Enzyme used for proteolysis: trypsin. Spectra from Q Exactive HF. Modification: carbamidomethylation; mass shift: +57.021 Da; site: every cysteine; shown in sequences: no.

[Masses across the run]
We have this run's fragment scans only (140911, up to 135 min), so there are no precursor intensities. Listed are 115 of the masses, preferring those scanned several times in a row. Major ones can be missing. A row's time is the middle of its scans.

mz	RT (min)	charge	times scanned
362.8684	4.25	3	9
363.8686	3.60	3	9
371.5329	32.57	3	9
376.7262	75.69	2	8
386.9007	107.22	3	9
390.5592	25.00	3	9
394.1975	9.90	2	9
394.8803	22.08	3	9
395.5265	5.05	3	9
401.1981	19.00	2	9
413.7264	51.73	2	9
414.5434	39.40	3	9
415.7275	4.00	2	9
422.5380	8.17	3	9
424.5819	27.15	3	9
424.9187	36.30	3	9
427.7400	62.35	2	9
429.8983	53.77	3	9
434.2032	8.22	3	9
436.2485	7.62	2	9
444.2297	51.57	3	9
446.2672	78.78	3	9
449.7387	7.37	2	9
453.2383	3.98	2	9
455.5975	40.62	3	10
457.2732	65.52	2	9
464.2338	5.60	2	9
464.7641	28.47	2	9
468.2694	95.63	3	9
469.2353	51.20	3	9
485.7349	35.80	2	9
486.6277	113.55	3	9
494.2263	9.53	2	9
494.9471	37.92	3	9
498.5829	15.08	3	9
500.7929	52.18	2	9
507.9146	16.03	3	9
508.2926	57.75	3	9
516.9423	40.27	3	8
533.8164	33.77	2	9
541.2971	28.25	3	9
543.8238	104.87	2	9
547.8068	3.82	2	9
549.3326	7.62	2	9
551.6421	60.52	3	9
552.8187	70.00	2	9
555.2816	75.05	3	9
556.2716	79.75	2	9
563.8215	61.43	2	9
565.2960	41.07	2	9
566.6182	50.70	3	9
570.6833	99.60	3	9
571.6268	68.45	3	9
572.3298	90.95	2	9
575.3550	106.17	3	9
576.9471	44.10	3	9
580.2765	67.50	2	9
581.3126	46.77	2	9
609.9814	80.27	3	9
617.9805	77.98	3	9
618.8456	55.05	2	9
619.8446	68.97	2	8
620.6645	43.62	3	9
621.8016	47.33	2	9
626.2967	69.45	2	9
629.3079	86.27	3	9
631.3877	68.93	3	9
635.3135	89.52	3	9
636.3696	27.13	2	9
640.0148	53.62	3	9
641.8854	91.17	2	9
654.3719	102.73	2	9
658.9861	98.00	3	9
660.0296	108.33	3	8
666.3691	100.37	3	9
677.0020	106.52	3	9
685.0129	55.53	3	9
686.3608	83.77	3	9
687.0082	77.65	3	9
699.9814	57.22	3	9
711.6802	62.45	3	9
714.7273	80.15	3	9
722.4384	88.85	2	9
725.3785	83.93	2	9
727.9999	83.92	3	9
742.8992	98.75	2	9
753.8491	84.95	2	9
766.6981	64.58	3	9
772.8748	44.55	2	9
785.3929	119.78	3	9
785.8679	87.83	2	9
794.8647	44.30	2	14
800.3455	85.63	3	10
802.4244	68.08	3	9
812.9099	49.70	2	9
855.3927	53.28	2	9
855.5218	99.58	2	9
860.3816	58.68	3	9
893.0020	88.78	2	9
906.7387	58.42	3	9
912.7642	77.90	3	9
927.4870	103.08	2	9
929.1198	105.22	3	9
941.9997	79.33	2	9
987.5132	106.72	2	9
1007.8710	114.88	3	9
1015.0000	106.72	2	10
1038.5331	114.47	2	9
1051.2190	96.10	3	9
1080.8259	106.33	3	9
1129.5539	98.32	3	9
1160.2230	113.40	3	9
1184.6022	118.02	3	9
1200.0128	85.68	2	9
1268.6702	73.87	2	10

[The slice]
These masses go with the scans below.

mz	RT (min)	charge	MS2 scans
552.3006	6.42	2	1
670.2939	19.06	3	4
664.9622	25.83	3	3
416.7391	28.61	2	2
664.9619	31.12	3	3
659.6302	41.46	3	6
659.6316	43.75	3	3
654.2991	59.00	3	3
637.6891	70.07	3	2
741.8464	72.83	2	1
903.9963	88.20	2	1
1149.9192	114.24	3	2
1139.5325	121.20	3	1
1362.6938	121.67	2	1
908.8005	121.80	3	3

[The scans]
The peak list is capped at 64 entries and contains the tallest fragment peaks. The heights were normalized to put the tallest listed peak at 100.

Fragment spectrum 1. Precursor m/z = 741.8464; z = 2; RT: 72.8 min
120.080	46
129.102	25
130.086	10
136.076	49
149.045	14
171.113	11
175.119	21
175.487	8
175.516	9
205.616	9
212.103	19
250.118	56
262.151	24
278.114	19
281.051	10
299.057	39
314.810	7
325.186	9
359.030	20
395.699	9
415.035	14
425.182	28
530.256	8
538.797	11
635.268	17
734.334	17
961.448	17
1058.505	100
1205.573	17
Call: NYFPNLVEEDSR
Conf.: confident
Other contenders: n/a
Labelled peaks: 120.080 immonium F, 136.076 immonium Y, 175.119 y1, 212.103 internal PN, 250.118 a2, 262.151 y2, 278.114 b2, 325.186 internal PNL, 425.182 b3, 635.268 y5, 734.334 y6, 961.448 y8, 1058.505 y9, 1205.573 y10

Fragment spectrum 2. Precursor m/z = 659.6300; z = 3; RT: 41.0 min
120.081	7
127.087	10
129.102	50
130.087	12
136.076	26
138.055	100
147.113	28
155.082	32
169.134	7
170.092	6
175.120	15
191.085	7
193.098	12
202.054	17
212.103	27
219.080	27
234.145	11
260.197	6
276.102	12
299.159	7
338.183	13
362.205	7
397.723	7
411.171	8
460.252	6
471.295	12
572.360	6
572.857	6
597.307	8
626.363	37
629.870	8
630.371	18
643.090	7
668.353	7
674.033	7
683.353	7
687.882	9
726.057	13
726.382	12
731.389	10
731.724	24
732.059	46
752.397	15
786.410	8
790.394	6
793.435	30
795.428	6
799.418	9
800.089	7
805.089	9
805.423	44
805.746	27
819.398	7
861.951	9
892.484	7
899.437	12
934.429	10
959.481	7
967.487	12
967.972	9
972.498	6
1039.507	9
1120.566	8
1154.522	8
Call: MSMKEVDEQM(ox)YNIQSK
Conf.: probable
Other contenders: n/a
Labelled peaks: 129.102 y1-18, 130.087 y1-17, 136.076 immonium Y, 147.113 y1, 191.085 a2, 219.080 b2, 234.145 y2, 362.205 y3, 752.397 y6, 899.437 y7

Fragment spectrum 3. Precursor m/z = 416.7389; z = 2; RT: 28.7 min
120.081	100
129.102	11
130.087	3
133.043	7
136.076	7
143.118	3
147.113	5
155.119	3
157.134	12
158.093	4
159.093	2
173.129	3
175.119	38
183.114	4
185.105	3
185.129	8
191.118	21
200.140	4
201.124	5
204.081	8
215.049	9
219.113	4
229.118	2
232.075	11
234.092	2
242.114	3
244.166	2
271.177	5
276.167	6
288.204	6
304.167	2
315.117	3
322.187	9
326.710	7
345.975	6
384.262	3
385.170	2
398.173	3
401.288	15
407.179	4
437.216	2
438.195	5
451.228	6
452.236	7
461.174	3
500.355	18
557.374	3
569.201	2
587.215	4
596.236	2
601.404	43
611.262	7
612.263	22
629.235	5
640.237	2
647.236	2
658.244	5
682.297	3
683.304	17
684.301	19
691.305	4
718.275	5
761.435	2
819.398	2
Call: ACTVLLR
Conf.: probable
Other contenders: n/a
Labelled peaks: 133.043 immonium C(cam), 158.093 y1-17, 175.119 y1, 204.081 a2, 232.075 b2, 271.177 y2-17, 288.204 y2, 384.262 y3-17, 401.288 y3, 500.355 y4, 601.404 y5, 761.435 y6

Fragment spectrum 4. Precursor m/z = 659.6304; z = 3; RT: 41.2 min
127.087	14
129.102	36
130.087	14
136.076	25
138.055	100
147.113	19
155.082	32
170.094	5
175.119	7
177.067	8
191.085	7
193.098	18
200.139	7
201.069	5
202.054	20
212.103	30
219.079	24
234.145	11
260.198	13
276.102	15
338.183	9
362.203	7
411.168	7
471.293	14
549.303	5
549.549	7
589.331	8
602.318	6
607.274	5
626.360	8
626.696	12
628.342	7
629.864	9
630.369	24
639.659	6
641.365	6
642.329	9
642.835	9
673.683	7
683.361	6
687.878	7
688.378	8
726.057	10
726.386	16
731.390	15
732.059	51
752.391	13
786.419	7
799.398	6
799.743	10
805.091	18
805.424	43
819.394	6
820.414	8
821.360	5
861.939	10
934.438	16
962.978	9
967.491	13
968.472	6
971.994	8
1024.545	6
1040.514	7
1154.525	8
Same precursor as scan 2 and at about the same time. Shared peaks include scan 2's b2, y1, y2, y3 and y6.
Call: MSMKEVDEQM(ox)YNIQSK
Conf.: probable
Other contenders: n/a
Labelled peaks: 129.102 y1-18, 130.087 y1-17, 136.076 immonium Y, 147.113 y1, 191.085 a2, 201.069 b2-18, 219.079 b2, 234.145 y2, 362.203 y3, 589.331 y5, 752.391 y6, 821.360 b7

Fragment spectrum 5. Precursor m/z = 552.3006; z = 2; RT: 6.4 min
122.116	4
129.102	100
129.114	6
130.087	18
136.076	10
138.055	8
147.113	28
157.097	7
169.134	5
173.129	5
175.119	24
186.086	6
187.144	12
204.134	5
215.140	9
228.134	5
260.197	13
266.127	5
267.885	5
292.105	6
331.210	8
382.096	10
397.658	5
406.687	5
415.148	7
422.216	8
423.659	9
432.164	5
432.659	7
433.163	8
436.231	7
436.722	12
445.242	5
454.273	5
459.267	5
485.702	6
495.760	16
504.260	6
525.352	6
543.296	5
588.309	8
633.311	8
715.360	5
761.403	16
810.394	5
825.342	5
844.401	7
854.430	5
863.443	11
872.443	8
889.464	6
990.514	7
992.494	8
Call: LTQKEDELK
Conf.: confident
Other contenders: n/a
Labelled peaks: 129.102 y1-18, 130.087 y1-17, 147.113 y1, 187.144 a2, 215.140 b2, 260.197 y2, 436.231 y7-18(2+), 436.722 y7-17(2+), 445.242 y7(2+), 454.273 b4-17, 495.760 y8(2+), 504.260 y4, 543.296 p-18(2+), 633.311 y5, 715.360 b6, 761.403 y6, 844.401 b7, 872.443 y7-17, 889.464 y7, 990.514 y8

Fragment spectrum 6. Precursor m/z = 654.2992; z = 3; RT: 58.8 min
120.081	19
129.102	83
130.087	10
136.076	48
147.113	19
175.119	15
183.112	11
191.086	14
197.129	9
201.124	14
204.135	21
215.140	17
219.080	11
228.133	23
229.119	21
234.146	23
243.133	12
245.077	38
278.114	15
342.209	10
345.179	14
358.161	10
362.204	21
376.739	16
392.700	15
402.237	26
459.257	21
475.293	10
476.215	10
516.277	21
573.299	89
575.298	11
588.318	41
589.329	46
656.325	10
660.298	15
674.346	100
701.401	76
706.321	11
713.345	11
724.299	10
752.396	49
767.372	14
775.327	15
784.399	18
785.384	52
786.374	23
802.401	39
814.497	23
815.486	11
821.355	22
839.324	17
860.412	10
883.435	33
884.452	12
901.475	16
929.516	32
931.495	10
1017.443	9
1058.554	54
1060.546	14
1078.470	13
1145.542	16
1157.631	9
Compared with scan 2, the neutral mass is about 15.99 Da lighter. Shared peaks include scan 2's b2, y1, y2, y3 and y6. Moved by the same mass: scan 2's y7 to 883.435.
Call: MSMKEVDEQMYNIQSK
Conf.: confident
Other contenders: n/a
Labelled peaks: 129.102 y1-18, 130.087 y1-17, 136.076 immonium Y, 147.113 y1, 191.086 a2, 219.080 b2, 234.146 y2, 345.179 y3-17, 362.204 y3, 475.293 y4, 476.215 internal SMKE, 589.329 y5, 706.321 b6, 752.396 y6, 821.355 b7, 883.435 y7

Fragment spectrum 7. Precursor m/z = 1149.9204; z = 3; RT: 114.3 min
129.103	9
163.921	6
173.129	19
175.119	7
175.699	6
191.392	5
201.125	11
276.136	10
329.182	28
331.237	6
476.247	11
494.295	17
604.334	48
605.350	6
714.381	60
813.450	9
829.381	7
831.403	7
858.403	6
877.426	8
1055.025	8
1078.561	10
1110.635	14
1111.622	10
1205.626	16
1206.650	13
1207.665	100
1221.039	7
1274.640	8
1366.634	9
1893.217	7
Call: SIQFVDWCPTGFKVGINYQPPTVVPNGDLAK
Conf.: probable
Other contenders: n/a
Labelled peaks: 129.103 y1-18, 173.129 a2, 201.125 b2, 276.136 internal QF, 329.182 b3, 331.237 y3, 476.247 b4, 494.295 internal PPTVV, 604.334 y12(2+), 714.381 y7, 813.450 y8, 858.403 b7-18, 1110.635 y11, 1206.650 y23(2+), 1207.665 y12

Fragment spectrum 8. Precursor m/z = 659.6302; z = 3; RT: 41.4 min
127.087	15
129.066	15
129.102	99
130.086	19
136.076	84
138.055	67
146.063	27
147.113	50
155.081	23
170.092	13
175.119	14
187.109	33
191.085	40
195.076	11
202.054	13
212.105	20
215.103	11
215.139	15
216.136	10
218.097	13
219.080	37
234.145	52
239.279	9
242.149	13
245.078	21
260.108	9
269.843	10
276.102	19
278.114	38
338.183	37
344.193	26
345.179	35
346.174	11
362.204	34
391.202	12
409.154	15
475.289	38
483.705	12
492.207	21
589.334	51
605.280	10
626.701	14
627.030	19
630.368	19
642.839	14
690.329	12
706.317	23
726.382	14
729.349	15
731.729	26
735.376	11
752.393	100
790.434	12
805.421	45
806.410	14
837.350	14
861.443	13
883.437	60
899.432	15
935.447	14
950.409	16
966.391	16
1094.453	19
Same precursor as scan 2 and at about the same time. A modification may sit on another residue here, which would move the fragments between the two sites. Shared peaks include that scan's b2, y1, y2, y3 and y6.
Call: MSM(ox)KEVDEQMYNIQSK
Conf.: probable
Other contenders: M(ox)SMKEVDEQMYNIQSK (unlikely)
Labelled peaks for the first candidate: 129.102 y1-18, 130.086 y1-17, 136.076 immonium Y, 147.113 y1, 187.109 internal VD-28, 191.085 a2, 215.103 internal VD, 216.136 y2-18, 219.080 b2, 234.145 y2, 242.149 internal IQ, 245.078 internal DE, 260.108 internal QM, 278.114 internal YN, 344.193 y3-18, 345.179 y3-17, 362.204 y3, 409.154 internal MYN, 475.289 y4, 483.705 b8(2+), 589.334 y5, 735.376 y6-17, 752.393 y6, 837.350 b7, 883.437 y7, 966.391 b8, 1094.453 b9

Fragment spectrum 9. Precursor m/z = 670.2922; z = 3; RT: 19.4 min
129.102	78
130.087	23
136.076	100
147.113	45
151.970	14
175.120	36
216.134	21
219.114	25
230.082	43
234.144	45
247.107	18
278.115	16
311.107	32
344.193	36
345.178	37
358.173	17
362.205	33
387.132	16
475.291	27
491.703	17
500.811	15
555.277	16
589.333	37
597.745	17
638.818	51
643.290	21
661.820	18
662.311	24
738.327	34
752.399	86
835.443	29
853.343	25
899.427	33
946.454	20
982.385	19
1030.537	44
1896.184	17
Call: M(diox)SMKEVDEQM(ox)YNIQSK
Conf.: possible
Other contenders: MSM(diox)KEVDEQM(ox)YNIQSK (possible)
Labelled peaks for the first candidate: 129.102 y1-18, 130.087 y1-17, 136.076 immonium Y, 147.113 y1, 216.134 y2-18, 234.144 y2, 278.115 internal YN, 311.107 internal M(ox)Y, 344.193 y3-18, 345.178 y3-17, 362.205 y3, 475.291 y4, 491.703 b8(2+), 589.333 y5, 738.327 b6, 752.399 y6, 853.343 b7, 899.427 y7, 982.385 b8

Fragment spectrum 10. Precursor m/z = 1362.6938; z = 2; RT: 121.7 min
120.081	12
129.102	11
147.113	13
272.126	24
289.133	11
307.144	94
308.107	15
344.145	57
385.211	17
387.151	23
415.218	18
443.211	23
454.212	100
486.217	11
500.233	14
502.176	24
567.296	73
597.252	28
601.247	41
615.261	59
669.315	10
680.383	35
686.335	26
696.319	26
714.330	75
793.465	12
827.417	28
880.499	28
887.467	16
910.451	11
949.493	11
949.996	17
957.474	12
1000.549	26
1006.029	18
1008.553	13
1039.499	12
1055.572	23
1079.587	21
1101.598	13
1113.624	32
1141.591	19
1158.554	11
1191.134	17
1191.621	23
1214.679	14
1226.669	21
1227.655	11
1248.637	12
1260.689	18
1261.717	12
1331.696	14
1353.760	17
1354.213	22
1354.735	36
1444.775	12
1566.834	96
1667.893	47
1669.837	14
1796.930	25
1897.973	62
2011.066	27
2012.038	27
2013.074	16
Call: IDDVGDVLSE(me)TPDKFAQSLLLFCK
Conf.: unlikely
Other contenders: n/a
Labelled peaks: 120.081 immonium F, 129.102 y1-18, 147.113 y1, 272.126 internal DVG, 289.133 y2-18, 307.144 y2, 308.107 internal FC, 344.145 b3, 385.211 internal GDVL, 387.151 internal DDVG, 415.218 a4, 443.211 b4, 454.212 y3, 500.233 b5, 567.296 y4, 597.252 b6-18, 615.261 b6, 680.383 y5, 686.335 a7, 696.319 b7-18, 714.330 b7, 793.465 y6, 827.417 b8, 880.499 y7, 949.493 y16(2+), 949.996 y16(2+) isotope, 957.474 b18-18(2+), 1006.029 y17(2+), 1008.553 y8, 1039.499 b10-18, 1055.572 y18(2+), 1079.587 y9, 1141.591 y20(2+), 1158.554 b11, 1191.134 y21(2+), 1226.669 y10, 1248.637 y22(2+), 1566.834 y13, 1667.893 y14, 1897.973 y16, 2011.066 y17

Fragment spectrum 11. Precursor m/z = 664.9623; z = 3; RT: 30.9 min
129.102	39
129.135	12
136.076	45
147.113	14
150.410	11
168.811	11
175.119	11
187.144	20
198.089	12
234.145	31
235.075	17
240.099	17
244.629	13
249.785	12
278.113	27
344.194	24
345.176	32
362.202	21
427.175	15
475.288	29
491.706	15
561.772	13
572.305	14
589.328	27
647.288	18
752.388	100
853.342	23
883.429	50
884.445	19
Against scan 4, the neutral mass is about 16.00 Da heavier. The peaks in common include that scan's y1, y2, y3, y5 and y6. Shifted by that mass: scan 4's b2 to 235.075.
Call: M(ox)SM(ox)KEVDEQMYNIQSK
Conf.: confident
Other contenders: n/a
Labelled peaks: 129.102 y1-18, 136.076 immonium Y, 147.113 y1, 234.145 y2, 235.075 b2, 278.113 internal YN, 344.194 y3-18, 345.176 y3-17, 362.202 y3, 427.175 b7(2+), 475.288 y4, 491.706 b8(2+), 561.772 y9-18(2+), 572.305 y5-17, 589.328 y5, 752.388 y6, 853.342 b7, 883.429 y7

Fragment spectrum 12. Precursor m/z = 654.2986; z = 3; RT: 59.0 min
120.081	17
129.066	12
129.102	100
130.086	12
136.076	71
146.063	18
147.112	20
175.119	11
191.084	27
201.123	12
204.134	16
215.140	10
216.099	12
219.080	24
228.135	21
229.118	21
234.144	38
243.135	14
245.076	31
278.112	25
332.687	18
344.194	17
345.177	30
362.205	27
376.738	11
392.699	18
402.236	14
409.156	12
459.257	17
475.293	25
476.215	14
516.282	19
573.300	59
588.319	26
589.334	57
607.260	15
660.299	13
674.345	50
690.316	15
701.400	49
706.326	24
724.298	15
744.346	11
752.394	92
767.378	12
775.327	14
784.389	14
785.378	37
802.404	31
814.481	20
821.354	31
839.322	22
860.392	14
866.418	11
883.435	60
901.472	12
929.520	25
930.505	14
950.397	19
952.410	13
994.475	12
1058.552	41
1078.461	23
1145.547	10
The same precursor as scan 6 and at about the same time. Recurring here: scan 6's b7, y1, y2, y3, y4, y5, y6 and y7.
Call: MSMKEVDEQMYNIQSK
Conf.: confident
Other contenders: n/a
Labelled peaks: 129.102 y1-18, 130.086 y1-17, 136.076 immonium Y, 147.112 y1, 191.084 a2, 219.080 b2, 234.144 y2, 344.194 y3-18, 345.177 y3-17, 362.205 y3, 409.156 internal MYN, 475.293 y4, 476.215 internal SMKE, 589.334 y5, 607.260 b5, 706.326 b6, 752.394 y6, 821.354 b7, 866.418 y7-17, 883.435 y7, 950.397 b8, 994.475 y8-17, 1078.461 b9

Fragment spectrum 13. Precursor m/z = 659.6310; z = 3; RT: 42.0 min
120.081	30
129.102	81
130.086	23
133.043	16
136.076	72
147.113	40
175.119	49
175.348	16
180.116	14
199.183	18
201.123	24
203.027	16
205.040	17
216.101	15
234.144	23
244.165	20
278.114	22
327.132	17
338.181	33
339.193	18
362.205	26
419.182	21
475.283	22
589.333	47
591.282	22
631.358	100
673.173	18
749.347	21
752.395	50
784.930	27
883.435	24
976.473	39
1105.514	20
Same precursor as scan 4. A modification may sit on another residue here, which would move the fragments between the two sites. Recurring here: that scan's y1, y2, y3, y5 and y6.
Call: MSM(ox)KEVDEQMYNIQSK
Conf.: possible
Other contenders: M(ox)SMKEVDEQMYNIQSK (possible)
Labelled peaks for the first candidate: 129.102 y1-18, 130.086 y1-17, 136.076 immonium Y, 147.113 y1, 234.144 y2, 362.205 y3, 419.182 b7(2+), 475.283 y4, 589.333 y5, 752.395 y6, 883.435 y7

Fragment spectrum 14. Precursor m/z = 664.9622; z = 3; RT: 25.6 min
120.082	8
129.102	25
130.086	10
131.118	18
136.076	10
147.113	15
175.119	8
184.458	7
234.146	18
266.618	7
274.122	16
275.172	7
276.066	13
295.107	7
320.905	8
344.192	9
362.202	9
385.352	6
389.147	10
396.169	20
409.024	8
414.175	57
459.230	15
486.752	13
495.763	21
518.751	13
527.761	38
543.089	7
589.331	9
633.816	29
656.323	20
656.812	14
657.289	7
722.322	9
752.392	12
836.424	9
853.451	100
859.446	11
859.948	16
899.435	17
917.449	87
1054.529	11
Same precursor as scan 11, but 5 min earlier. A modification may sit on another residue here, which would move the fragments between the two sites. Recurring here: scan 11's y1, y2, y3, y5 and y6.
Call: MSM(ox)KEVDEQM(ox)YNIQSK
Conf.: likely
Other contenders: M(ox)SMKEVDEQM(ox)YNIQSK (unlikely)
Labelled peaks for the first candidate: 129.102 y1-18, 130.086 y1-17, 136.076 immonium Y, 147.113 y1, 234.146 y2, 344.192 y3-18, 362.202 y3, 589.331 y5, 722.322 b6, 752.392 y6, 899.435 y7

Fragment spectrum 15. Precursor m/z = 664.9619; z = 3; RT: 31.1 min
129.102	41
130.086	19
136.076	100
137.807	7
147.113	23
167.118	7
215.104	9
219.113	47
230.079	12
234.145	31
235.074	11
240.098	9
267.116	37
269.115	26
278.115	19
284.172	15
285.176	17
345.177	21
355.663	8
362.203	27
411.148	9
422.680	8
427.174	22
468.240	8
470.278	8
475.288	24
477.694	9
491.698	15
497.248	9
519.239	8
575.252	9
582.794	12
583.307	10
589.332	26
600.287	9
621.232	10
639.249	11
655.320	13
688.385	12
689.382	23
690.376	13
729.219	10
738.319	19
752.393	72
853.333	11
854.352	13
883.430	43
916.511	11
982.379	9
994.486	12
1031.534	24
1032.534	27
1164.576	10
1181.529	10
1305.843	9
Same precursor as scan 11 and at about the same time. Shared peaks include that scan's b8(2+), y1, y2, y3, y4, y5, y6 and y7.
Call: M(ox)SM(ox)KEVDEQMYNIQSK
Conf.: confident
Other contenders: n/a
Labelled peaks: 129.102 y1-18, 130.086 y1-17, 136.076 immonium Y, 147.113 y1, 215.104 internal VD, 234.145 y2, 235.074 b2, 278.115 internal YN, 345.177 y3-17, 362.203 y3, 427.174 b7(2+), 475.288 y4, 491.698 b8(2+), 497.248 y8-18(2+), 575.252 b5-64, 589.332 y5, 621.232 b5-18, 639.249 b5, 738.319 b6, 752.393 y6, 853.333 b7, 883.430 y7, 982.379 b8

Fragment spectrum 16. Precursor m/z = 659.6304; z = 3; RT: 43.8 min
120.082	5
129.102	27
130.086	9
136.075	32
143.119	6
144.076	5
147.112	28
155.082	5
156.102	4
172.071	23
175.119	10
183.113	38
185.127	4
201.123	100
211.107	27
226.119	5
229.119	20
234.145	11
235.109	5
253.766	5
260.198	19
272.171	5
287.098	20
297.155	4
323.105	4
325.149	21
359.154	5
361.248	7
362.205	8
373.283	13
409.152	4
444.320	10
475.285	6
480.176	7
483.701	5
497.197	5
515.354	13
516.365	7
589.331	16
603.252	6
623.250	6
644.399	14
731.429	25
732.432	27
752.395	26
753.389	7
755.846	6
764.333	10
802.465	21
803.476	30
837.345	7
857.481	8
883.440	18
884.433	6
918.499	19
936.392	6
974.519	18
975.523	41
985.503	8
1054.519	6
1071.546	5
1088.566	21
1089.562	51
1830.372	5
The same precursor as scan 4, but 3 min later. A modification may sit on another residue here, which would move the fragments between the two sites. The peaks in common include that scan's y1, y2, y3, y5 and y6.
Call: MSM(ox)KEVDEQMYNIQSK
Conf.: likely
Other contenders: M(ox)SMKEVDEQMYNIQSK (unlikely)
Labelled peaks for the first candidate: 129.102 y1-18, 130.086 y1-17, 136.075 immonium Y, 147.112 y1, 234.145 y2, 362.205 y3, 475.285 y4, 483.701 b8(2+), 589.331 y5, 623.250 b5, 752.395 y6, 837.345 b7, 883.440 y7
Probably mixed in: EVNGDASEAALLK (2+, m/z 658.84): 229.119 b2, 260.198 y2, 373.283 y3, 444.320 y4, 515.354 y5, 644.399 y6, 731.429 y7, 802.465 y8, 974.519 y10

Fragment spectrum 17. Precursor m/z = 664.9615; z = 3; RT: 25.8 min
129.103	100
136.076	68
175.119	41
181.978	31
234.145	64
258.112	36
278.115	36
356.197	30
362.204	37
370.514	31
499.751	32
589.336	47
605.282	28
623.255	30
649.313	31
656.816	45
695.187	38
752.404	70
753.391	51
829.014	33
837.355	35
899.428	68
Call: MSM(ox)KEVDEQM(ox)YNIQSK
Conf.: possible
Other contenders: M(ox)SMKEVDEQM(ox)YNIQSK (possible)
Labelled peaks for the first candidate: 129.103 y1-18, 136.076 immonium Y, 234.145 y2, 258.112 internal EQ, 278.115 internal YN, 356.197 internal NIQ, 362.204 y3, 589.336 y5, 623.255 b5, 752.404 y6, 837.355 b7, 899.428 y7

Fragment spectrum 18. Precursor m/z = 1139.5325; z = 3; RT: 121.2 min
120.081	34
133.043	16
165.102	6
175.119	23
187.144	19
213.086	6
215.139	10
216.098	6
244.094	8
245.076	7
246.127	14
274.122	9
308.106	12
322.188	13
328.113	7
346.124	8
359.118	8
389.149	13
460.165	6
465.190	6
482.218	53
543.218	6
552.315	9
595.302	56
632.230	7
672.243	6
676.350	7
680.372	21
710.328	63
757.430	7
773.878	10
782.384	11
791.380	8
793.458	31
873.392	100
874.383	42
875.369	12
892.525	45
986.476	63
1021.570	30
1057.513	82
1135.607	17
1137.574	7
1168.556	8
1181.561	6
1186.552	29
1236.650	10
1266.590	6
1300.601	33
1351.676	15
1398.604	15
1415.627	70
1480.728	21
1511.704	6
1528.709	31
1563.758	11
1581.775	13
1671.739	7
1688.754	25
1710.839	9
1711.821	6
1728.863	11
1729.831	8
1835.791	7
Call: TLSIHQLVENTDETFCIDNEALYDICFR
Conf.: confident
Other contenders: n/a
Labelled peaks: 120.081 immonium F, 133.043 immonium C(cam), 175.119 y1, 187.144 a2, 215.139 b2, 216.098 internal NT, 244.094 internal EN, 245.076 internal DE, 246.127 internal CI-28, 274.122 internal CI, 308.106 internal FC, 322.188 y2, 328.113 internal TDE-18, 346.124 internal TDE, 359.118 internal DNE, 389.149 internal CID, 460.165 internal ENTD, 465.190 y3-17, 482.218 y3, 552.315 b5, 595.302 y4, 676.350 b12(2+), 680.372 b6, 710.328 y5, 782.384 b14-18(2+), 793.458 b7, 873.392 y6, 892.525 b8, 986.476 y7, 1021.570 b9, 1057.513 y8, 1135.607 b10, 1168.556 y9-18, 1186.552 y9, 1236.650 b11, 1300.601 y10, 1351.676 b12, 1398.604 y11-17, 1415.627 y11, 1480.728 b13, 1528.709 y12, 1563.758 b14-18, 1581.775 b14, 1688.754 y13, 1710.839 b15-18, 1711.821 b15-17

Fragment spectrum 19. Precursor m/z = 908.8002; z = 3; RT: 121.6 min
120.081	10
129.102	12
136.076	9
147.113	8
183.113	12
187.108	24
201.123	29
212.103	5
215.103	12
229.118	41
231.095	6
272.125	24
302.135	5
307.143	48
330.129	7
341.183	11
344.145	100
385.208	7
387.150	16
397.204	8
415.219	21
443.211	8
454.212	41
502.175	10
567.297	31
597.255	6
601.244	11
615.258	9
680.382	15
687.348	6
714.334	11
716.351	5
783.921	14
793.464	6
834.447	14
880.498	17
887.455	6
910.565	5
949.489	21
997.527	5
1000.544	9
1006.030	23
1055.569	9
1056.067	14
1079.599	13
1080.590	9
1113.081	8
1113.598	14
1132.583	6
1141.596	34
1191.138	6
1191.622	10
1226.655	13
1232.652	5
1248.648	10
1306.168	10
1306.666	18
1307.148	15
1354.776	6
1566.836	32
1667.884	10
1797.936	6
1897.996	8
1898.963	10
Call: IDDVGDVLSE(me)TPDKFAQSLLLFCK
Conf.: probable
Other contenders: n/a
Labelled peaks: 120.081 immonium F, 129.102 y1-18, 147.113 y1, 187.108 internal DV-28, 201.123 a2, 215.103 internal DV, 229.118 b2, 272.125 internal DVG, 307.143 y2, 330.129 internal DDV, 341.183 internal PDK, 344.145 b3, 385.208 internal GDVL, 387.150 internal DDVG, 415.219 a4, 443.211 b4, 454.212 y3, 567.297 y4, 597.255 b6-18, 615.258 b6, 680.382 y5, 687.348 internal PDKFAQ, 714.334 b7, 783.921 y13(2+), 793.464 y6, 834.447 y14(2+), 880.498 y7, 949.489 y16(2+), 997.527 y17-17(2+), 1006.030 y17(2+), 1055.569 y18(2+), 1056.067 y18(2+) isotope, 1079.599 y9, 1113.081 y19(2+), 1132.583 y20-18(2+), 1141.596 y20(2+), 1191.138 y21(2+), 1226.655 y10, 1248.648 y22(2+), 1306.168 y23(2+), 1306.666 y23(2+) isotope, 1354.776 y11, 1566.836 y13, 1667.884 y14, 1897.996 y16

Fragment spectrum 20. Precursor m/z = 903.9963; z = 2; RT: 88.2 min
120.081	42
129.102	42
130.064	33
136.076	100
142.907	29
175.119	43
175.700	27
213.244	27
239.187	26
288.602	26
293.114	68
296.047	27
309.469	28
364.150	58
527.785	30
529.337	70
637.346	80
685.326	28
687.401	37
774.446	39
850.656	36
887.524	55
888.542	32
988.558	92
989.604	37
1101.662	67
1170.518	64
Call: YEAAGTLLTLSSAPTAIK
Conf.: probable
Other contenders: n/a
Labelled peaks: 129.102 y1-18, 136.076 immonium Y, 293.114 b2, 364.150 b3, 529.337 y5, 687.401 y7, 774.446 y8, 887.524 y9, 988.558 y10, 1101.662 y11

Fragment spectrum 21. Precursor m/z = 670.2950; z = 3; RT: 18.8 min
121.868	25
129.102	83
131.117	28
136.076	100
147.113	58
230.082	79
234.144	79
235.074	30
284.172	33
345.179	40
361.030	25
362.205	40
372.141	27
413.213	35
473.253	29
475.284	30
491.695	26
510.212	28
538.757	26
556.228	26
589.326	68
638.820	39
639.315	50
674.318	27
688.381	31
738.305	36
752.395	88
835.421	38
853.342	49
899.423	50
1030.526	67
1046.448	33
Call: M(diox)SMKEVDEQM(ox)YNIQSK
Conf.: possible
Other contenders: MSM(diox)KEVDEQM(ox)YNIQSK (possible)
Labelled peaks for the first candidate: 129.102 y1-18, 136.076 immonium Y, 147.113 y1, 234.144 y2, 345.179 y3-17, 362.205 y3, 475.284 y4, 491.695 b8(2+), 510.212 b4, 589.326 y5, 738.305 b6, 752.395 y6, 853.342 b7, 899.423 y7

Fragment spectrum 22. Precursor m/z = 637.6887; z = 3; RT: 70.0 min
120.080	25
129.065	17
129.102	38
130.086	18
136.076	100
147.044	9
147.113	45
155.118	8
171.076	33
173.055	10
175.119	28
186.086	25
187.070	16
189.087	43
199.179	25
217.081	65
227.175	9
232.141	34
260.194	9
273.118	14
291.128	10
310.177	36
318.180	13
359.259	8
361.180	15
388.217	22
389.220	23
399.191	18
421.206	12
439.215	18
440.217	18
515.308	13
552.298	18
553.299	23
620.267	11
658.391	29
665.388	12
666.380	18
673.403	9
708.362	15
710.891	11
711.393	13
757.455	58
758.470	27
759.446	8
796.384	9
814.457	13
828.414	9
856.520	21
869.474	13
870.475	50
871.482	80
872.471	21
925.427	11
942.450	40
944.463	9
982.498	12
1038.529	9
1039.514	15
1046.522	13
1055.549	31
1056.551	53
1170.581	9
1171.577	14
Call: GEVKIEDGNLVVNGQVIK
Conf.: confident
Other contenders: n/a
Labelled peaks: 129.102 y1-18, 130.086 y1-17, 147.113 y1, 187.070 b2, 260.194 y2, 359.259 y3, 658.391 y6, 757.455 y7, 828.414 b8, 856.520 y8, 925.427 b9-17, 942.450 b9, 1038.529 b10-17, 1055.549 b10

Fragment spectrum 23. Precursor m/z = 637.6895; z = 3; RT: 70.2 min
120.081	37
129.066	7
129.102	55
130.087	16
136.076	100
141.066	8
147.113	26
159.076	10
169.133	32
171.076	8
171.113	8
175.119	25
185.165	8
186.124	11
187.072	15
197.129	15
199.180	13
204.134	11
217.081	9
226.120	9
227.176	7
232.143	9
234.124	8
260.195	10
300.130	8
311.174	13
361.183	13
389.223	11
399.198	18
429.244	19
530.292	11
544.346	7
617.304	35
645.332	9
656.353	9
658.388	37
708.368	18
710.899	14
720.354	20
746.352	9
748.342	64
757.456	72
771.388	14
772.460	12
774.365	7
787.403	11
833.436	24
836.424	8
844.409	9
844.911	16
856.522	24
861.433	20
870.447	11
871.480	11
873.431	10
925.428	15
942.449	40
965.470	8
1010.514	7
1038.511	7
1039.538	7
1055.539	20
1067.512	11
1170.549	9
Same precursor as scan 22 and at about the same time. Recurring here: scan 22's b2, b9, b10, y1, y2, y6, y7 and y8.
Call: GEVKIEDGNLVVNGQVIK
Conf.: confident
Other contenders: n/a
Labelled peaks: 129.102 y1-18, 130.087 y1-17, 147.113 y1, 159.076 a2, 187.072 b2, 260.195 y2, 300.130 internal NGQ, 399.198 internal VNGQ, 544.346 y5, 656.353 b6, 658.388 y6, 757.456 y7, 771.388 b7, 856.522 y8, 925.428 b9-17, 942.449 b9, 1038.511 b10-17, 1055.539 b10

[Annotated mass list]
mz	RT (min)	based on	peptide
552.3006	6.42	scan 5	LTQKEDELK
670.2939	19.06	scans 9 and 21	M(diox)SMKEVDEQM(ox)YNIQSK (site uncertain)
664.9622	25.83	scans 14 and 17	MSM(ox)KEVDEQM(ox)YNIQSK (site uncertain)
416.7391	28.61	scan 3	ACTVLLR
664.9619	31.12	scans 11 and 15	M(ox)SM(ox)KEVDEQMYNIQSK
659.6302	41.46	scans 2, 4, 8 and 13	MSMKEVDEQM(ox)YNIQSK
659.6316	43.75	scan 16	MSM(ox)KEVDEQMYNIQSK (site uncertain)
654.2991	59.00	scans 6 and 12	MSMKEVDEQMYNIQSK
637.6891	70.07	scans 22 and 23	GEVKIEDGNLVVNGQVIK
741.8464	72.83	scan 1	NYFPNLVEEDSR
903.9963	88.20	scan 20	YEAAGTLLTLSSAPTAIK
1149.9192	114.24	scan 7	SIQFVDWCPTGFKVGINYQPPTVVPNGDLAK
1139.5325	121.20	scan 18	TLSIHQLVENTDETFCIDNEALYDICFR
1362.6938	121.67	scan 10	IDDVGDVLSE(me)TPDKFAQSLLLFCK (only a guess)
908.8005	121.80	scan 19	IDDVGDVLSE(me)TPDKFAQSLLLFCK